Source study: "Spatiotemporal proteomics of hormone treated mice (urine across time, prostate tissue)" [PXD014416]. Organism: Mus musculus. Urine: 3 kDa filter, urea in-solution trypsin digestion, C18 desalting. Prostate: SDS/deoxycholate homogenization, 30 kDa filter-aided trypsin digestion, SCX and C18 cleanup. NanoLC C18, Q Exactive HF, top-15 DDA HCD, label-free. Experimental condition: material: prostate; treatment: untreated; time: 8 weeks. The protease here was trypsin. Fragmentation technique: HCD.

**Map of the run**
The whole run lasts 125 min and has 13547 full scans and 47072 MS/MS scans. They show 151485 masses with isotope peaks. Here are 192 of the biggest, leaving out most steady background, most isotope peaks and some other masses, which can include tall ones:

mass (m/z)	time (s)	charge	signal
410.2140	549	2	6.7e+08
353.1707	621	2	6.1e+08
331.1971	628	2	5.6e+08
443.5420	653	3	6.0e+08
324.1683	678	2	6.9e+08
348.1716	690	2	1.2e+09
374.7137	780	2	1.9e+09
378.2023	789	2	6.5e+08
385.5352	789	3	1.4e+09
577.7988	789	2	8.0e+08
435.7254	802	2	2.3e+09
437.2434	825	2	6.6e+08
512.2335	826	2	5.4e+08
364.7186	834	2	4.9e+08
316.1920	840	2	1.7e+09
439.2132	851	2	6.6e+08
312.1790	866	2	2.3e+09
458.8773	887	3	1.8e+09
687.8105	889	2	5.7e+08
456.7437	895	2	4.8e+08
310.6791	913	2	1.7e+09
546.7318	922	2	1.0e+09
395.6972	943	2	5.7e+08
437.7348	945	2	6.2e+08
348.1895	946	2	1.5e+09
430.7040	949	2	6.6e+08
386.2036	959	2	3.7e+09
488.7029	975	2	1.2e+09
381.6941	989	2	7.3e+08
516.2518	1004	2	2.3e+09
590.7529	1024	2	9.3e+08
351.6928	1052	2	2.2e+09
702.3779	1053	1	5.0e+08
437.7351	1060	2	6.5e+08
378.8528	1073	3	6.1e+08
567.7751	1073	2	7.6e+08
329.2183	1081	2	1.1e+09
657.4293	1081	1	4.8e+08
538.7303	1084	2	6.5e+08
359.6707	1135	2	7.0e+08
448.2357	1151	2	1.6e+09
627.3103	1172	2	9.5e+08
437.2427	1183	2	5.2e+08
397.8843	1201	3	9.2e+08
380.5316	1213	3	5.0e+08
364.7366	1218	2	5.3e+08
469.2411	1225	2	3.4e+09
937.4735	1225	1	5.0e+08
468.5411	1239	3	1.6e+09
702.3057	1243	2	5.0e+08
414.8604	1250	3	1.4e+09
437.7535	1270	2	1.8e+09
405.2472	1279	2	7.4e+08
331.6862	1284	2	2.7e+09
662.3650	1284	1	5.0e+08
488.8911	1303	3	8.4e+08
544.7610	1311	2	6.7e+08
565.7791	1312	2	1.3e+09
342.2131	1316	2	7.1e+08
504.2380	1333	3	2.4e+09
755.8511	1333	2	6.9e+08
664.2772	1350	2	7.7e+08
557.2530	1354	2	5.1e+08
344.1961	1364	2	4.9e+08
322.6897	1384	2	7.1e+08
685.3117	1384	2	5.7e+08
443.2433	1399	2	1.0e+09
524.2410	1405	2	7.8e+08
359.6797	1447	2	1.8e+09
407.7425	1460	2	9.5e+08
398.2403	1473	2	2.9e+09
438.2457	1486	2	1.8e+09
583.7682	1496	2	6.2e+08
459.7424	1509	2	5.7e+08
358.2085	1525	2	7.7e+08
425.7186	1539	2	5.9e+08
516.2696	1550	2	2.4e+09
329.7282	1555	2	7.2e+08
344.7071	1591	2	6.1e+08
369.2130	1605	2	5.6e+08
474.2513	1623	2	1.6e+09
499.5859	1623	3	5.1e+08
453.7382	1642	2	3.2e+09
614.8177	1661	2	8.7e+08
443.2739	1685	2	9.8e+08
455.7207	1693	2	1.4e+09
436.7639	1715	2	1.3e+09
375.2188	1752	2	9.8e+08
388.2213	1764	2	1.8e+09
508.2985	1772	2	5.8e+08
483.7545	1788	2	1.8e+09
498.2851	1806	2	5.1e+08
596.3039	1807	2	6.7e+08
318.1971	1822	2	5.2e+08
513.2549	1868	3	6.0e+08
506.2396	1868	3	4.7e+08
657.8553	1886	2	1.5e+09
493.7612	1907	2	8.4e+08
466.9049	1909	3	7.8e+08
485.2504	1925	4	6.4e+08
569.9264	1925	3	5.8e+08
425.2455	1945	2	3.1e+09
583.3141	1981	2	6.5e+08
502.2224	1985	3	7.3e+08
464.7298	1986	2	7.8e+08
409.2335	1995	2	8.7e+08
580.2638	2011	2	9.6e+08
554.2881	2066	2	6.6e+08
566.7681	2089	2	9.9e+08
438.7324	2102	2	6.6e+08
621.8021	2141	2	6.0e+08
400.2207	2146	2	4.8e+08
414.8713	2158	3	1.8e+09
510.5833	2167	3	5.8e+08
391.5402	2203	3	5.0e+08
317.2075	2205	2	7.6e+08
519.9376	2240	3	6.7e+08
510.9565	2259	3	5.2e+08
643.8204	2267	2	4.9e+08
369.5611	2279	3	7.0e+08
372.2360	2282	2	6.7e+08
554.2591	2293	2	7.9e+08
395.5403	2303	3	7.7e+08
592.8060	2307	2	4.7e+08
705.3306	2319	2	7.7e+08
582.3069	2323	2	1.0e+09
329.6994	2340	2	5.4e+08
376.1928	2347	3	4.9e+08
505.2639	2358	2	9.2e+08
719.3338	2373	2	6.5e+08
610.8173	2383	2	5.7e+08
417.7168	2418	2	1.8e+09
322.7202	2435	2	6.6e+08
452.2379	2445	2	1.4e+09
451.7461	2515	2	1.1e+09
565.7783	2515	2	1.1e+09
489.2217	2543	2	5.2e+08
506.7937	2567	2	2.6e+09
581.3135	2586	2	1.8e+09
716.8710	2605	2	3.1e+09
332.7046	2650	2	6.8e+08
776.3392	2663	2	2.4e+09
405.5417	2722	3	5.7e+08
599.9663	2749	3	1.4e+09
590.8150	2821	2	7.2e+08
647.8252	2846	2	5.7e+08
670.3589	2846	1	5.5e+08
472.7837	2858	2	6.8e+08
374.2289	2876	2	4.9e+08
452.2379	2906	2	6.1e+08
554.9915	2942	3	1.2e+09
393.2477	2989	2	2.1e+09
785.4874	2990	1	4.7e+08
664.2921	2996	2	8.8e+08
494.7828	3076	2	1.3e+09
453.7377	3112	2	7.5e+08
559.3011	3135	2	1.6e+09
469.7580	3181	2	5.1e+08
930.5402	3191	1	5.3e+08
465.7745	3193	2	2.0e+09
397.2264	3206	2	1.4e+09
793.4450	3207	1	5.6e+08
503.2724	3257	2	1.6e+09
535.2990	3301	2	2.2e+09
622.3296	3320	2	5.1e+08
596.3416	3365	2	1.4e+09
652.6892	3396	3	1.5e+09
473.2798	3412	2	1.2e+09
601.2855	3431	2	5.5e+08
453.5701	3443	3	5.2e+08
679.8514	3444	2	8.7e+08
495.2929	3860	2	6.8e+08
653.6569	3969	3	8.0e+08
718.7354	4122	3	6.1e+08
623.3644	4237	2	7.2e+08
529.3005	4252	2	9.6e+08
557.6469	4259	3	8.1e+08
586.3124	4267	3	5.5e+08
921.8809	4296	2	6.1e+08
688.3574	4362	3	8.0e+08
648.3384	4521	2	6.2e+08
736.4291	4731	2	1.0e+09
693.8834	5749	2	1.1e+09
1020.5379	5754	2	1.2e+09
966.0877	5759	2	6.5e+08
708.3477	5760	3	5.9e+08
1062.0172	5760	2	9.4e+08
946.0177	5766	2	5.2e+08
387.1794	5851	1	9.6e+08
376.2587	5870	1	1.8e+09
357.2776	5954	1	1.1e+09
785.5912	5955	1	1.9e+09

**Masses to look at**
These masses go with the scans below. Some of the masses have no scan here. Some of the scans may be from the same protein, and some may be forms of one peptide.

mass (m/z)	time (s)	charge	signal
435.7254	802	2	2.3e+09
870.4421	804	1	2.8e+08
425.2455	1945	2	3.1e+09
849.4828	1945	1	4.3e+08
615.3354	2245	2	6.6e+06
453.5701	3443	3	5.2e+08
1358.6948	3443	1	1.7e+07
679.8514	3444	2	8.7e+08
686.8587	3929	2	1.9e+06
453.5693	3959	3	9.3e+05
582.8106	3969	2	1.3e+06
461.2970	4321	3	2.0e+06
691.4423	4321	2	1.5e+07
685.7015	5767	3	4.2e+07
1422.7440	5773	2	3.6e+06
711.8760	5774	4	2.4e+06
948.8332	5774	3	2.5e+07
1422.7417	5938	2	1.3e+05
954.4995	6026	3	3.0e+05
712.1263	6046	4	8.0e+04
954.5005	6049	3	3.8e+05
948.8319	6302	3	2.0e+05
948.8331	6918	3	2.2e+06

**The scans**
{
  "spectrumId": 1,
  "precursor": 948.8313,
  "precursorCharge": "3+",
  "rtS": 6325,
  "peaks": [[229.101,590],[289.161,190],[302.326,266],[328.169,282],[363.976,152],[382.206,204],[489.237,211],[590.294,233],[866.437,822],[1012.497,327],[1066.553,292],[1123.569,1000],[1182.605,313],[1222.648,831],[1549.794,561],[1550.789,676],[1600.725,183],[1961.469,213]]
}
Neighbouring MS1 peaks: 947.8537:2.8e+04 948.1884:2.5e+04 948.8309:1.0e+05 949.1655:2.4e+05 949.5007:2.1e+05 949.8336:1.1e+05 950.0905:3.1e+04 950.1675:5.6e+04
Top hit: GPQVTVDSEVVALPMVVGSIYITAENR
Match confidence: very likely
Also possible: -
From: Mucin-2 (Fcgbpl1, E9PVG8)
Peak assignments: 289.16 y2 +NR, 489.24 y4 +AE, 590.29 y5 +T, 866.44 y7 +YI, 1066.55 y9 +SI, 1123.57 y10 +G, 1222.65 y11 +V, 1549.79 y14 +PMV, 382.21 b4, 1012.50 b10, 1182.61 b12 +VA, 229.10 internal PM, 328.17 internal PMV, 1550.79 y14 iso1

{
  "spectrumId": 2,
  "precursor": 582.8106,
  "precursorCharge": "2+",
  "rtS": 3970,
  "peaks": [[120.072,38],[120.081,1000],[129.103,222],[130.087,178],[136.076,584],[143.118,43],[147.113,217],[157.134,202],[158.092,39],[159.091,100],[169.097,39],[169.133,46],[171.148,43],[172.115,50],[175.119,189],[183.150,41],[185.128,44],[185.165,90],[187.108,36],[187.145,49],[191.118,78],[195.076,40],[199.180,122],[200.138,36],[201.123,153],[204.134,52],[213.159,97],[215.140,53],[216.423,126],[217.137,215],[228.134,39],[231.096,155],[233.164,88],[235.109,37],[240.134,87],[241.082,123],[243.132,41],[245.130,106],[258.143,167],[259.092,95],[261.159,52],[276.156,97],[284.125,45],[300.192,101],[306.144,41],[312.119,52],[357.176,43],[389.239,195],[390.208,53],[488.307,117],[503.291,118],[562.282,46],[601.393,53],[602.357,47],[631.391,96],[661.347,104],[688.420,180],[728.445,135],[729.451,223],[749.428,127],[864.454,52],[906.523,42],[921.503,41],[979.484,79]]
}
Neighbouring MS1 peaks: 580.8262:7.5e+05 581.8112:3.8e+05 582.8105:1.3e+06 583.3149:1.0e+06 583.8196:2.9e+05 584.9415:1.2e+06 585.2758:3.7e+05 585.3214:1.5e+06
Top hit: EEAFSIVLEK
Match confidence: near certain
Also possible: -
From: Mucin-2 (Fcgbpl1, E9PVG8)
Peak assignments: 147.11 y1 +K, 276.16 y2 +E, 389.24 y3 +L, 488.31 y4 +V, 601.39 y5 +I, 688.42 y6 +S, 906.52 y8 +AF, 259.09 b2 +EE, 129.10 y1-H2O, 130.09 y1-NH3, 258.14 y2-H2O, 241.08 b2-H2O, 312.12 b3-H2O, 231.10 a2, 300.19 internal SIV, 306.14 internal AFS, 120.08 Imm-F

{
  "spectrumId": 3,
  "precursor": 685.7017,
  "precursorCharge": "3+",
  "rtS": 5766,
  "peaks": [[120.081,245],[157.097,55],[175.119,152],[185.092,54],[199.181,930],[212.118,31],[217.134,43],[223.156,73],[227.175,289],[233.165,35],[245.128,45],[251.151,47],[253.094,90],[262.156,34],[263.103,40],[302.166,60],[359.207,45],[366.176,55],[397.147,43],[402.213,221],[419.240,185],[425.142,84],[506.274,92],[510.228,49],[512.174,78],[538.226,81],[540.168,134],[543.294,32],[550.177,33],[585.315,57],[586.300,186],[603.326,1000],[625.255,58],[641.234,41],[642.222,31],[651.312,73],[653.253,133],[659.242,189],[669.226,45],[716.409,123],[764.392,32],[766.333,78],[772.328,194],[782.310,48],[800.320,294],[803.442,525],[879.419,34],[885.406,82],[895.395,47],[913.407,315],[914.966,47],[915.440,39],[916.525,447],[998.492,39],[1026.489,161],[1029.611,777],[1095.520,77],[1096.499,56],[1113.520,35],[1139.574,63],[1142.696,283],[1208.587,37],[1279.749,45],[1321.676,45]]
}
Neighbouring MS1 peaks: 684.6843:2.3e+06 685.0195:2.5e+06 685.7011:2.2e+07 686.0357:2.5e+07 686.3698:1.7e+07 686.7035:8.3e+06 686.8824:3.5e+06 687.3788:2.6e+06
Top hit: LLFDGDDHILISIPSPFR
Match confidence: near certain
Also possible: -
From: Mucin-2 (Fcgbpl1, E9PVG8)
Peak assignments: 175.12 y1 +R, 419.24 y3 +PF, 506.27 y4 +S, 603.33 y5 +P, 302.17 y5 2+, 716.41 y6 +I, 803.44 y7 +S, 916.53 y8 +I, 1029.61 y9 +L, 1142.70 y10 +I, 1279.75 y11 +H, 914.97 y16 2+, 227.18 b2 +LL, 913.41 b8, 1026.49 b9 +I, 1139.57 b10 +L, 402.21 y3-NH3, 245.13 y4-NH3 2+, 585.32 y5-H2O, 586.30 y5-NH3, 895.40 b8-H2O, 1321.68 b12-H2O, 199.18 a2, 885.41 a8, 998.49 a9, 157.10 internal PS-CO, 185.09 internal PS, 223.16 internal HI-CO, 251.15 internal HI, 253.09 internal DH, 263.10 internal FD, 366.18 internal DHI, 425.14 internal GDDH, 120.08 Imm-F

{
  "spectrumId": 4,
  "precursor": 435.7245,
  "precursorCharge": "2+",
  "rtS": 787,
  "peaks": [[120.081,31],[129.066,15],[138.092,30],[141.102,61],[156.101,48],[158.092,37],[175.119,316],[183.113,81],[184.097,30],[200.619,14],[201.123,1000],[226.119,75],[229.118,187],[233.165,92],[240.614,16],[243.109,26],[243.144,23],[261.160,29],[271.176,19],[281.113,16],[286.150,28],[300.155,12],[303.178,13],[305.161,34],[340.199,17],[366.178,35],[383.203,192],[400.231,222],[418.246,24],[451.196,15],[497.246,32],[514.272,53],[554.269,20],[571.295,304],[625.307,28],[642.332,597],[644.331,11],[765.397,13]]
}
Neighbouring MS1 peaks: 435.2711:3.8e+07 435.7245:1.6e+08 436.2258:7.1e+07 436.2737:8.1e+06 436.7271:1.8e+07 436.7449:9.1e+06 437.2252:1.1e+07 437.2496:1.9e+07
Top hit: DLAGNPQR
Match confidence: near certain
Also possible: -
From: Mucin-2 (Fcgbpl1, E9PVG8)
Peak assignments: 175.12 y1 +R, 303.18 y2 +Q, 400.23 y3 +P, 514.27 y4 +N, 571.30 y5 +G, 286.15 y5 2+, 642.33 y6 +A, 229.12 b2 +DL, 300.16 b3 +A, 158.09 y1-NH3, 383.20 y3-NH3, 497.25 y4-NH3, 554.27 y5-NH3, 625.31 y6-NH3, 201.12 a2, 129.07 internal AG, 226.12 internal PQ, 243.11 internal AGN

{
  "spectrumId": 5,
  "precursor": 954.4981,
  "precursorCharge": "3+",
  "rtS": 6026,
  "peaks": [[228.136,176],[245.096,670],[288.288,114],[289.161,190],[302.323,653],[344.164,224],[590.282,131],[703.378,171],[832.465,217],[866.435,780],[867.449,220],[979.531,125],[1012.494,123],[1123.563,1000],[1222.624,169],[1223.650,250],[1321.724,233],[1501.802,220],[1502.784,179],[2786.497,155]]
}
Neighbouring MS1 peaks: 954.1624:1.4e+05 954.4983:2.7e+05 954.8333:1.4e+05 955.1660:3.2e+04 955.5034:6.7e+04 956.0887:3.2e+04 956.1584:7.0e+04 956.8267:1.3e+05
Top hit: GPQVTVDSEVVALPM[+15.9949]VVGSIYITAENR selected as M+1
Match confidence: toss-up
Also possible: GPQVTVDSEVVALP[+15.9949]MVVGSIYITAENR selected as M+1 [long shot]
From: Mucin-2 (Fcgbpl1, E9PVG8)
Peak assignments (top candidate): 289.16 y2 +NR, 590.28 y5 +TAE, 703.38 y6 +I, 866.44 y7 +Y, 979.53 y8 +I, 1123.56 y10 +GS, 1222.62 y11 +V, 1321.72 y12 +V, 1012.49 b10, 1501.80 y14-CH4SO, 228.14 internal QV, 245.10 internal PM[+15.9949], 344.16 internal PM[+15.9949]V

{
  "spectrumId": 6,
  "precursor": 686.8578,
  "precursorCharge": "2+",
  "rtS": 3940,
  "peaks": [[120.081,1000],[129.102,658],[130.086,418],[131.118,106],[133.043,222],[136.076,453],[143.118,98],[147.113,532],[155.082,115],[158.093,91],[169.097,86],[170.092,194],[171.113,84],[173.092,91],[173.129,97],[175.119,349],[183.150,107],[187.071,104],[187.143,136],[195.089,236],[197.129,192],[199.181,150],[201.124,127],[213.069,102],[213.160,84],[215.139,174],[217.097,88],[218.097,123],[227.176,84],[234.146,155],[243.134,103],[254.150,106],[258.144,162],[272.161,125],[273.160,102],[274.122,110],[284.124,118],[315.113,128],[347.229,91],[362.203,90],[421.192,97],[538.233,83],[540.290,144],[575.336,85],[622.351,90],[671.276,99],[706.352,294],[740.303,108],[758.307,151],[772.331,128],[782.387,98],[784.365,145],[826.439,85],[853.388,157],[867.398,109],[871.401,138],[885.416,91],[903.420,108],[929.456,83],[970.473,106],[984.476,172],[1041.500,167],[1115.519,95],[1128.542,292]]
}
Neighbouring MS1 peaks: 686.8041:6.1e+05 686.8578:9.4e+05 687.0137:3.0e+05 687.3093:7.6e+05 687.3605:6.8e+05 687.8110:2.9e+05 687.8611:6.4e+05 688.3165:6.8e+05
Top hit: HGEEAFSIVLE[+14.0157]K
Match confidence: toss-up
Also possible: HGEE[+14.0157]AFSIVLEK [long shot]; HGE[+14.0157]EAFSIVLEK [long shot]
From: Mucin-2 (Fcgbpl1, E9PVG8)
Peak assignments (top candidate): 147.11 y1 +K, 195.09 b2 +HG, 671.28 b6, 758.31 b7 +S, 871.40 b8 +I, 970.47 b9 +V, 129.10 y1-H2O, 130.09 y1-NH3, 272.16 y2-H2O, 740.30 b7-H2O, 853.39 b8-H2O, 120.08 Imm-F

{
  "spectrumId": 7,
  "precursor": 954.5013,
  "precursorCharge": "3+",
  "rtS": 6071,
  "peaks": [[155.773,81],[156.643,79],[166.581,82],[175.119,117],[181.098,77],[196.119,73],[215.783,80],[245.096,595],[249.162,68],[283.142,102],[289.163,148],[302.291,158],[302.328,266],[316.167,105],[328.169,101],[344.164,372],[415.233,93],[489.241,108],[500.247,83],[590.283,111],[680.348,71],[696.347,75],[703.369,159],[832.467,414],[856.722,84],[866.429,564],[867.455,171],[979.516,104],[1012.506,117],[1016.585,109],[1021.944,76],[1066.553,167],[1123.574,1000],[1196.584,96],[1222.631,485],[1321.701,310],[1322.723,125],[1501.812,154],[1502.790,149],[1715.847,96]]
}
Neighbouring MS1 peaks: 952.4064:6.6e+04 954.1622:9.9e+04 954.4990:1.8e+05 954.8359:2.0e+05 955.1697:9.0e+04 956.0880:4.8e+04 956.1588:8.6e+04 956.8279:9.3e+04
Top hit: GPQVTVDSEVVALPM[+15.9949]VVGSIYITAENR selected as M+1
Match confidence: likely
Also possible: GPQVTVDSEVVALP[+15.9949]MVVGSIYITAENR selected as M+1 [long shot]
From: Mucin-2 (Fcgbpl1, E9PVG8)
Peak assignments (top candidate): 175.12 y1 +R, 289.16 y2 +N, 489.24 y4 +AE, 590.28 y5 +T, 703.37 y6 +I, 866.43 y7 +Y, 979.52 y8 +I, 1066.55 y9 +S, 1123.57 y10 +G, 1222.63 y11 +V, 1321.70 y12 +V, 283.14 b3 +GPQ, 1012.51 b10, 245.10 internal PM[+15.9949], 344.16 internal PM[+15.9949]V

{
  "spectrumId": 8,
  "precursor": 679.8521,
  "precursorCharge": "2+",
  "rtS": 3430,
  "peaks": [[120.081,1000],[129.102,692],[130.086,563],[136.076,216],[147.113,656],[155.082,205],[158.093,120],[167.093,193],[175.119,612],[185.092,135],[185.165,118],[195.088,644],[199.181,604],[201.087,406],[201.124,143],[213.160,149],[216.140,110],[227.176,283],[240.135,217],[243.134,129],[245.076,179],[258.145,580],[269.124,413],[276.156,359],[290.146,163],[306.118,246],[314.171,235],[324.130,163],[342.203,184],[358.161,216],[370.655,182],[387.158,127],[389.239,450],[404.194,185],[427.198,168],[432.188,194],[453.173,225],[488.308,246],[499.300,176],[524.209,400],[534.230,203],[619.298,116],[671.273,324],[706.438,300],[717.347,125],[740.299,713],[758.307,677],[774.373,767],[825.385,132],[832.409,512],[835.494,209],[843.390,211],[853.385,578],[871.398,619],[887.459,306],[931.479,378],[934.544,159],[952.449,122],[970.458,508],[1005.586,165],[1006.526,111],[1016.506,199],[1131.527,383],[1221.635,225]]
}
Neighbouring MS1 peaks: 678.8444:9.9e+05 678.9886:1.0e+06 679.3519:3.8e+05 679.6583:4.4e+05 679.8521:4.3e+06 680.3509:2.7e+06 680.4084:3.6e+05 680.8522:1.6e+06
Against scan 2, the neutral mass is about 194.08 Da heavier. Recurring here: that scan's y1, y2, y3 and y4. Moved by the same mass: scan 2's b2 to 453.17 (b4 here).
Top hit: HGEEAFSIVLEK
Match confidence: near certain
Also possible: -
From: Mucin-2 (Fcgbpl1, E9PVG8)
Peak assignments: 147.11 y1 +K, 276.16 y2 +E, 389.24 y3 +L, 488.31 y4 +V, 835.49 y7 +FSI, 1221.64 y11, 195.09 b2 +HG, 324.13 b3 +E, 453.17 b4 +E, 524.21 b5 +A, 671.27 b6 +F, 758.31 b7 +S, 871.40 b8 +I, 970.46 b9 +V, 129.10 y1-H2O, 130.09 y1-NH3, 258.15 y2-H2O, 306.12 b3-H2O, 740.30 b7-H2O, 370.66 b7-H2O 2+, 853.39 b8-H2O, 427.20 b8-H2O 2+, 952.45 b9-H2O, 167.09 a2, 185.17 internal IV-CO, 201.09 internal EA, 201.12 internal SI, 213.16 internal IV, 243.13 internal LE, 342.20 internal VLE, 120.08 Imm-F

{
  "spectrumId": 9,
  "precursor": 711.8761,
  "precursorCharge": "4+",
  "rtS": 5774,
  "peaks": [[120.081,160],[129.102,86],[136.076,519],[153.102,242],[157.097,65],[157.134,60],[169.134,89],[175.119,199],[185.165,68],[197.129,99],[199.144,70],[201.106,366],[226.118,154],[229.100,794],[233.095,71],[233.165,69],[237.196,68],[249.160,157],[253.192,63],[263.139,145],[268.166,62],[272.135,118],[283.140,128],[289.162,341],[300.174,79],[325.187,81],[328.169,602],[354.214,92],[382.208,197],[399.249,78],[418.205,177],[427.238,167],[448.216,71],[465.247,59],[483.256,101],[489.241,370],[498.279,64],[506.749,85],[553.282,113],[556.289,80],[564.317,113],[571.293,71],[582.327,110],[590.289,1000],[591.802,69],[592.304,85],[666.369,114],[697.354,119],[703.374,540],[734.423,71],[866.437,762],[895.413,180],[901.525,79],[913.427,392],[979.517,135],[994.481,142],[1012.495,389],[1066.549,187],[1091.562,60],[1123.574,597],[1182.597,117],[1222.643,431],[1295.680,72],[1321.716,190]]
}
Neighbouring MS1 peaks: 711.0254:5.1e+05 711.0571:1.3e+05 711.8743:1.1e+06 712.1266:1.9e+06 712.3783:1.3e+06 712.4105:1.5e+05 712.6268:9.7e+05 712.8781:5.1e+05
The same neutral mass as scan 1, in a different charge state, but 9 min earlier. Recurring here: scan 1's b12, y2, y4, y5, y7, y9, y10 and y11.
Top hit: GPQVTVDSEVVALPMVVGSIYITAENR
Match confidence: near certain
Also possible: -
From: Mucin-2 (Fcgbpl1, E9PVG8)
Peak assignments: 175.12 y1 +R, 289.16 y2 +N, 418.21 y3 +E, 489.24 y4 +A, 590.29 y5 +T, 703.37 y6 +I, 866.44 y7 +Y, 979.52 y8 +I, 1066.55 y9 +S, 1123.57 y10 +G, 1222.64 y11 +V, 1321.72 y12 +V, 283.14 b3 +GPQ, 382.21 b4 +V, 483.26 b5 +T, 582.33 b6 +V, 697.35 b7 +D, 913.43 b9 +SE, 1012.50 b10 +V, 1182.60 b12 +VA, 1295.68 b13 +L, 272.14 y2-NH3, 553.28 y10-H2O 2+, 465.25 b5-H2O, 564.32 b6-H2O, 895.41 b9-H2O, 994.48 b10-H2O, 354.21 a4, 129.10 internal VG-CO, 157.10 internal VG, 199.14 internal VV, 201.11 internal PM-CO, 226.12 internal PQ, 229.10 internal PM, 325.19 internal PQV, 328.17 internal PMV, 427.24 internal PMVV, 571.29 internal PMVVGS, 136.08 Imm-Y

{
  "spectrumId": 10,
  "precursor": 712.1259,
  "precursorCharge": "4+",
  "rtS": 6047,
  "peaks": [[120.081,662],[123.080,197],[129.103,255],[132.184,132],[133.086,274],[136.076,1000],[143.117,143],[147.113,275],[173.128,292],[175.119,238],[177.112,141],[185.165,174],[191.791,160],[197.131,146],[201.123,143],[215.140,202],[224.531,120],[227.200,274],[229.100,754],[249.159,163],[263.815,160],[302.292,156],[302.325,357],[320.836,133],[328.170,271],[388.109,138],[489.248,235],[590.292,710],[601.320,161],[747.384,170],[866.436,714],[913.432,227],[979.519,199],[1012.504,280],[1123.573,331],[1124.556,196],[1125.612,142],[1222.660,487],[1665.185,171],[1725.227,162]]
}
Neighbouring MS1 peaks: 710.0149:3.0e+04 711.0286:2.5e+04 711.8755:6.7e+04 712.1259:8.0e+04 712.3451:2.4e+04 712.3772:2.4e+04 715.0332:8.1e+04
Top hit: GPQVTVDSEVVALPMVVGSIYITAENR selected as M+1
Match confidence: very likely
Also possible: -
From: Mucin-2 (Fcgbpl1, E9PVG8)
Peak assignments: 175.12 y1 +R, 489.25 y4 +AEN, 590.29 y5 +T, 866.44 y7 +YI, 979.52 y8 +I, 1123.57 y10 +GS, 1222.66 y11 +V, 913.43 b9, 1012.50 b10 +V, 328.17 internal PMV, 136.08 Imm-Y

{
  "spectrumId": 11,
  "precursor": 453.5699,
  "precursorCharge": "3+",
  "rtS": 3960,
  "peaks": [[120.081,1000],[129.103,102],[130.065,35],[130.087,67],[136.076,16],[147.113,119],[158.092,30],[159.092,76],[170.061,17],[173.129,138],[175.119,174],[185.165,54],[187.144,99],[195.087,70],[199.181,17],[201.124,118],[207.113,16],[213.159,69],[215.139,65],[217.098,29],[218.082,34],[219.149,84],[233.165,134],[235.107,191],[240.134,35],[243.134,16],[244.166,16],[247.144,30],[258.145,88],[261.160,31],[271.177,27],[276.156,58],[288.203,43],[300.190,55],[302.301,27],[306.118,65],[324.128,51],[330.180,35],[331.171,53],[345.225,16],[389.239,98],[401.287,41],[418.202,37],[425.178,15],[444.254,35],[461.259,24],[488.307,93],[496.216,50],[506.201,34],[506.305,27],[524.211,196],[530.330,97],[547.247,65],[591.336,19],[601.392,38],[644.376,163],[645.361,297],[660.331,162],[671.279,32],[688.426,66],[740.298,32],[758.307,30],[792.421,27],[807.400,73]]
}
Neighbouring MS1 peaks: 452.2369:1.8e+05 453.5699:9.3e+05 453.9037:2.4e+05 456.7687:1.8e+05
The same neutral mass as scan 8, in a different charge state, but 9 min later. The peaks in common include that scan's b3, b5, b6, b7, y1, y2, y3 and y4.
Top hit: HGEEAFSIVLEK
Match confidence: near certain
Also possible: -
From: Mucin-2 (Fcgbpl1, E9PVG8)
Peak assignments: 147.11 y1 +K, 276.16 y2 +E, 389.24 y3 +L, 488.31 y4 +V, 601.39 y5 +I, 688.43 y6 +S, 195.09 b2 +HG, 324.13 b3 +E, 524.21 b5 +EA, 671.28 b6 +F, 758.31 b7 +S, 129.10 y1-H2O, 130.09 y1-NH3, 258.15 y2-H2O, 306.12 b3-H2O, 218.08 b4-H2O 2+, 506.20 b5-H2O, 740.30 b7-H2O, 496.22 a5, 173.13 internal SI-CO, 185.17 internal IV-CO, 201.12 internal SI, 207.11 internal FS-CO, 213.16 internal IV, 215.14 internal LE-CO, 217.10 internal FS-H2O, 235.11 internal FS, 243.13 internal LE, 300.19 internal SIV, 120.08 Imm-F

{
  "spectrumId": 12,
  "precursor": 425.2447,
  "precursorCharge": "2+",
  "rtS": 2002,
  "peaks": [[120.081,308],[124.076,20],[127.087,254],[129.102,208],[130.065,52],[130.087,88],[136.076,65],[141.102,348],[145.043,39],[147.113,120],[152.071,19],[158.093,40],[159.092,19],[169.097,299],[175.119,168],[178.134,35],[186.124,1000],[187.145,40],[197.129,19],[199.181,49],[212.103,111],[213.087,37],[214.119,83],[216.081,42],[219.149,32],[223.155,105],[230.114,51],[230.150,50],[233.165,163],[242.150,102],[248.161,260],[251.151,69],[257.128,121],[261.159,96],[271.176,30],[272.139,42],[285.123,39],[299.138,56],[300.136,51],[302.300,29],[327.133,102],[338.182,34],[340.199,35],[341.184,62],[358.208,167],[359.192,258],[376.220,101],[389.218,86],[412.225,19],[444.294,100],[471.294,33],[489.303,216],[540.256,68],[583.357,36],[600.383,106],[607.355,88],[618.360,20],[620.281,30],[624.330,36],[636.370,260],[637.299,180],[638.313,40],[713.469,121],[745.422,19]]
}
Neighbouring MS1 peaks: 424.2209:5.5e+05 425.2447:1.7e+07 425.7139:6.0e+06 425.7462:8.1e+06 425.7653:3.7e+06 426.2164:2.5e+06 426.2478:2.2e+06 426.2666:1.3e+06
Top hit: NVFLQTK
Match confidence: near certain
Also possible: -
From: Mucin-2 (Fcgbpl1, E9PVG8)
Peak assignments: 147.11 y1 +K, 248.16 y2 +T, 376.22 y3 +Q, 489.30 y4 +L, 636.37 y5 +F, 214.12 b2 +NV, 129.10 y1-H2O, 130.09 y1-NH3, 230.15 y2-H2O, 358.21 y3-H2O, 359.19 y3-NH3, 471.29 y4-H2O, 618.36 y5-H2O, 186.12 a2, 212.10 internal QT-H2O, 230.11 internal QT, 233.17 internal FL-CO, 242.15 internal LQ, 261.16 internal FL, 389.22 internal FLQ, 120.08 Imm-F

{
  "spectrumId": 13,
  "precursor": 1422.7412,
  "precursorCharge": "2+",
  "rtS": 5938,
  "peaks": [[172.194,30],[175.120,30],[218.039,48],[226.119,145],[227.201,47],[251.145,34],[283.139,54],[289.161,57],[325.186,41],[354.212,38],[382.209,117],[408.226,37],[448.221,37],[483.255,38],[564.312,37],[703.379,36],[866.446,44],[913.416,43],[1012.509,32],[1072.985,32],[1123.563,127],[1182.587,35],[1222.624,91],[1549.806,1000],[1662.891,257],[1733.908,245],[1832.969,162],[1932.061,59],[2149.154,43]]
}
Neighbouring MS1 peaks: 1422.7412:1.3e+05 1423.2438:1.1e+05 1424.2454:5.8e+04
Same neutral mass as scan 1, at another charge, but 6 min earlier. Shared peaks include that scan's b4, b10, b12, y2, y7, y10, y11 and y14.
Top hit: GPQVTVDSEVVALPMVVGSIYITAENR
Match confidence: near certain
Also possible: -
From: Mucin-2 (Fcgbpl1, E9PVG8)
Peak assignments: 175.12 y1 +R, 289.16 y2 +N, 703.38 y6, 866.45 y7 +Y, 1123.56 y10 +GSI, 1222.62 y11 +V, 1549.81 y14 +PMV, 1662.89 y15 +L, 1733.91 y16 +A, 1832.97 y17 +V, 1932.06 y18 +V, 283.14 b3 +GPQ, 382.21 b4 +V, 483.26 b5 +T, 913.42 b9, 1012.51 b10 +V, 1182.59 b12 +VA, 564.31 b6-H2O, 354.21 a4, 226.12 internal PQ, 325.19 internal PQV

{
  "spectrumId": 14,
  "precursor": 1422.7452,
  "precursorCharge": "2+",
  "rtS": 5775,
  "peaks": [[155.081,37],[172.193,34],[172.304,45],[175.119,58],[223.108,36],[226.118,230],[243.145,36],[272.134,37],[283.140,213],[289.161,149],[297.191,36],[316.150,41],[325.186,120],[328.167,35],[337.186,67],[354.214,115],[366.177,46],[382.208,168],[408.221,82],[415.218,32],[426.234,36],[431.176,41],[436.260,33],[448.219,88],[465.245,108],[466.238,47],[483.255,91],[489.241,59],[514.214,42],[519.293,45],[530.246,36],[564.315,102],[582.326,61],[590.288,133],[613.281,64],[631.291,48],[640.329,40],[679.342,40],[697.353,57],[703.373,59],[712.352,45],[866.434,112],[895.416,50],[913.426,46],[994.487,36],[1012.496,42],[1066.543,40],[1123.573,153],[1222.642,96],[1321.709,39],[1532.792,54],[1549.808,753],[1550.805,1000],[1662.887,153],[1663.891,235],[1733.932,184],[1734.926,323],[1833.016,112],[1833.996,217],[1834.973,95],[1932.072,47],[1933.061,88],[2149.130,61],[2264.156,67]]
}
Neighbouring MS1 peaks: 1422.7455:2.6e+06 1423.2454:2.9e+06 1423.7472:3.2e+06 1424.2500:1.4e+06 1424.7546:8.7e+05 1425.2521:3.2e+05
The same neutral mass as scan 9, at another charge and at about the same time. Recurring here: that scan's y4, y5, y6, y7, y9, y10, y11 and y12.
Top hit: GPQVTVDSEVVALPMVVGSIYITAENR
Match confidence: near certain
Also possible: -
From: Mucin-2 (Fcgbpl1, E9PVG8)
Peak assignments: 175.12 y1 +R, 289.16 y2 +N, 489.24 y4 +AE, 590.29 y5 +T, 703.37 y6 +I, 866.43 y7 +Y, 1066.54 y9 +SI, 1123.57 y10 +G, 1222.64 y11 +V, 1321.71 y12 +V, 1549.81 y14 +PM, 1662.89 y15 +L, 1733.93 y16 +A, 1932.07 y18 +VV, 155.08 b2 +GP, 283.14 b3 +Q, 382.21 b4 +V, 483.26 b5 +T, 582.33 b6 +V, 697.35 b7 +D, 913.43 b9 +SE, 1012.50 b10 +V, 272.13 y2-NH3, 1532.79 y14-NH3, 465.25 b5-H2O, 564.32 b6-H2O, 679.34 b7-H2O, 895.42 b9-H2O, 994.49 b10-H2O, 354.21 a4, 226.12 internal PQ, 316.15 internal TVD, 325.19 internal PQV, 328.17 internal PMV, 415.22 internal VTVD, 426.23 internal PQVT, 431.18 internal VDSE, 640.33 internal PQVTVD, 1550.81 y14 iso1, 1663.89 y15 iso1, 1734.93 y16 iso1, 1933.06 y18 iso1

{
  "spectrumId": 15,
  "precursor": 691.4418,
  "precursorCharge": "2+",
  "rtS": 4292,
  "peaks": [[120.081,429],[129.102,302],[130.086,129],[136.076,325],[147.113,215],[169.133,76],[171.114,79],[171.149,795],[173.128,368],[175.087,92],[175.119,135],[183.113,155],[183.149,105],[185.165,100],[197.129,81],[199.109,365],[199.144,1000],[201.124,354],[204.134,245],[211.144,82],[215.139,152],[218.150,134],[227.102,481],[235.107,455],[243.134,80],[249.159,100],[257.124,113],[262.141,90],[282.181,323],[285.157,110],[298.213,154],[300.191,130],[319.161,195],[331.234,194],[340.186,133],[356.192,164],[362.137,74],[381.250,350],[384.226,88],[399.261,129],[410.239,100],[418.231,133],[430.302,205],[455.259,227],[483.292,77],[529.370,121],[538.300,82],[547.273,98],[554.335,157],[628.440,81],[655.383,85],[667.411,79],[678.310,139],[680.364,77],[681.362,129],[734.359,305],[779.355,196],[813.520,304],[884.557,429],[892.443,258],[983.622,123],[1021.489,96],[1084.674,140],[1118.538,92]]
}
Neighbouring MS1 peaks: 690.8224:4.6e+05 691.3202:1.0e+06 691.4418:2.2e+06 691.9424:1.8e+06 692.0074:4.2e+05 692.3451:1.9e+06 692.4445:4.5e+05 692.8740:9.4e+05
Top hit: VVVTVAGQVVVLAK
Match confidence: near certain
Also possible: -
From: Mucin-2 (Fcgbpl1, E9PVG8)
Peak assignments: 147.11 y1 +K, 218.15 y2 +A, 331.23 y3 +L, 430.30 y4 +V, 529.37 y5 +V, 628.44 y6 +V, 813.52 y8 +GQ, 884.56 y9 +A, 983.62 y10 +V, 1084.67 y11 +T, 199.14 b2 +VV, 298.21 b3 +V, 399.26 b4 +T, 129.10 y1-H2O, 130.09 y1-NH3, 201.12 y2-NH3, 381.25 b4-H2O, 171.15 a2, 257.12 internal AGQ, 282.18 internal VVT-H2O, 285.16 internal GQV, 300.19 internal VVT, 356.19 internal VAGQ, 384.23 internal GQVV

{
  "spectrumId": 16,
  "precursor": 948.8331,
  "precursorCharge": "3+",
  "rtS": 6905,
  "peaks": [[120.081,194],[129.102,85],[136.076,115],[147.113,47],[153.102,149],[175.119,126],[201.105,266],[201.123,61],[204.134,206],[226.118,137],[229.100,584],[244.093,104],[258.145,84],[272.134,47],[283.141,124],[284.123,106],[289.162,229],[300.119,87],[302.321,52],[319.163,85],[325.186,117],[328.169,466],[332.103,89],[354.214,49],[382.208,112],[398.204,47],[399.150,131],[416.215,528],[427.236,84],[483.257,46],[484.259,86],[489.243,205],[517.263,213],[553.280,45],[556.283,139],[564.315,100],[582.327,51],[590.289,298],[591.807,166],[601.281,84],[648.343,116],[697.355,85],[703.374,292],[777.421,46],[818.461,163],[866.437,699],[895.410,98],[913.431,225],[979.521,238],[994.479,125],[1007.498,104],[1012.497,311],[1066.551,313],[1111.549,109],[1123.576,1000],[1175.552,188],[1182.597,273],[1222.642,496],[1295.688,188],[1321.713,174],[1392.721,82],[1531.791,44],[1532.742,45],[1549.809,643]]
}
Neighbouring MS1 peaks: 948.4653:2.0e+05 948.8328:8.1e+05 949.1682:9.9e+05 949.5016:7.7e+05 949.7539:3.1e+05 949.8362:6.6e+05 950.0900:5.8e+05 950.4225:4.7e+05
Same neutral mass as scan 14, at another charge, but 19 min later. The peaks in common include that scan's y5, y6, y7, y9, y10, y11, y12 and y14.
Top hit: GPQVTVDSEVVALPMVVGSIYITAENR
Match confidence: near certain
Also possible: -
From: Mucin-2 (Fcgbpl1, E9PVG8)
Peak assignments: 175.12 y1 +R, 289.16 y2 +N, 489.24 y4 +AE, 590.29 y5 +T, 703.37 y6 +I, 866.44 y7 +Y, 979.52 y8 +I, 1066.55 y9 +S, 1123.58 y10 +G, 1222.64 y11 +V, 1321.71 y12 +V, 1549.81 y14 +PM, 283.14 b3 +GPQ, 382.21 b4 +V, 483.26 b5 +T, 582.33 b6 +V, 697.36 b7 +D, 913.43 b9 +SE, 1012.50 b10 +V, 1182.60 b12 +VA, 1295.69 b13 +L, 272.13 y2-NH3, 553.28 y10-H2O 2+, 1531.79 y14-H2O, 564.32 b6-H2O, 895.41 b9-H2O, 994.48 b10-H2O, 354.21 a4, 201.11 internal PM-CO, 201.12 internal VT, 226.12 internal PQ, 229.10 internal PM, 244.09 internal EN, 258.15 internal GSI, 325.19 internal PQV, 328.17 internal PMV, 427.24 internal PMVV, 484.26 internal PMVVG, 136.08 Imm-Y

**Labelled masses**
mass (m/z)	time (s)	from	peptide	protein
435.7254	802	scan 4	DLAGNPQR	Fcgbpl1
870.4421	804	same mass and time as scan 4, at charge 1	DLAGNPQR	Fcgbpl1
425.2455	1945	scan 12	NVFLQTK	Fcgbpl1
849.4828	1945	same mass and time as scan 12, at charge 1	NVFLQTK	Fcgbpl1
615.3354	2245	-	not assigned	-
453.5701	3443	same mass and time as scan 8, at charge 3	HGEEAFSIVLEK	Fcgbpl1
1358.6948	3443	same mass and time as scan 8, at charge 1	HGEEAFSIVLEK	Fcgbpl1
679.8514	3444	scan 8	HGEEAFSIVLEK	Fcgbpl1
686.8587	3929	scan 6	HGEEAFSIVLE[+14.0157]K (site uncertain)	Fcgbpl1
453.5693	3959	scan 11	HGEEAFSIVLEK	Fcgbpl1
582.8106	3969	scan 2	EEAFSIVLEK	Fcgbpl1
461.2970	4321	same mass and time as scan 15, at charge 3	VVVTVAGQVVVLAK	Fcgbpl1
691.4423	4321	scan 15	VVVTVAGQVVVLAK	Fcgbpl1
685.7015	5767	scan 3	LLFDGDDHILISIPSPFR	Fcgbpl1
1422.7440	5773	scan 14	GPQVTVDSEVVALPMVVGSIYITAENR	Fcgbpl1
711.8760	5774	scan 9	GPQVTVDSEVVALPMVVGSIYITAENR	Fcgbpl1
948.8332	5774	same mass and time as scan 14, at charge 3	GPQVTVDSEVVALPMVVGSIYITAENR	Fcgbpl1
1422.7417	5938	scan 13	GPQVTVDSEVVALPMVVGSIYITAENR	Fcgbpl1
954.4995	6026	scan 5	GPQVTVDSEVVALPM[+15.9949]VVGSIYITAENR selected as M+1 (site uncertain)	Fcgbpl1
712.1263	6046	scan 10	GPQVTVDSEVVALPMVVGSIYITAENR selected as M+1	Fcgbpl1
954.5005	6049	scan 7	GPQVTVDSEVVALPM[+15.9949]VVGSIYITAENR selected as M+1 (site uncertain)	Fcgbpl1
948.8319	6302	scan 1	GPQVTVDSEVVALPMVVGSIYITAENR	Fcgbpl1
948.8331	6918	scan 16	GPQVTVDSEVVALPMVVGSIYITAENR	Fcgbpl1

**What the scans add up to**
- Scans 1, 2, 3, 4, 5, 6, 7, 8, 9, 10, 11, 12, 13, 14, 15 and 16: 7 peptides of Mucin-2 (Fcgbpl1, E9PVG8). These scans cover residues 2066-2133 and 2138-2155 of its 2581 residues.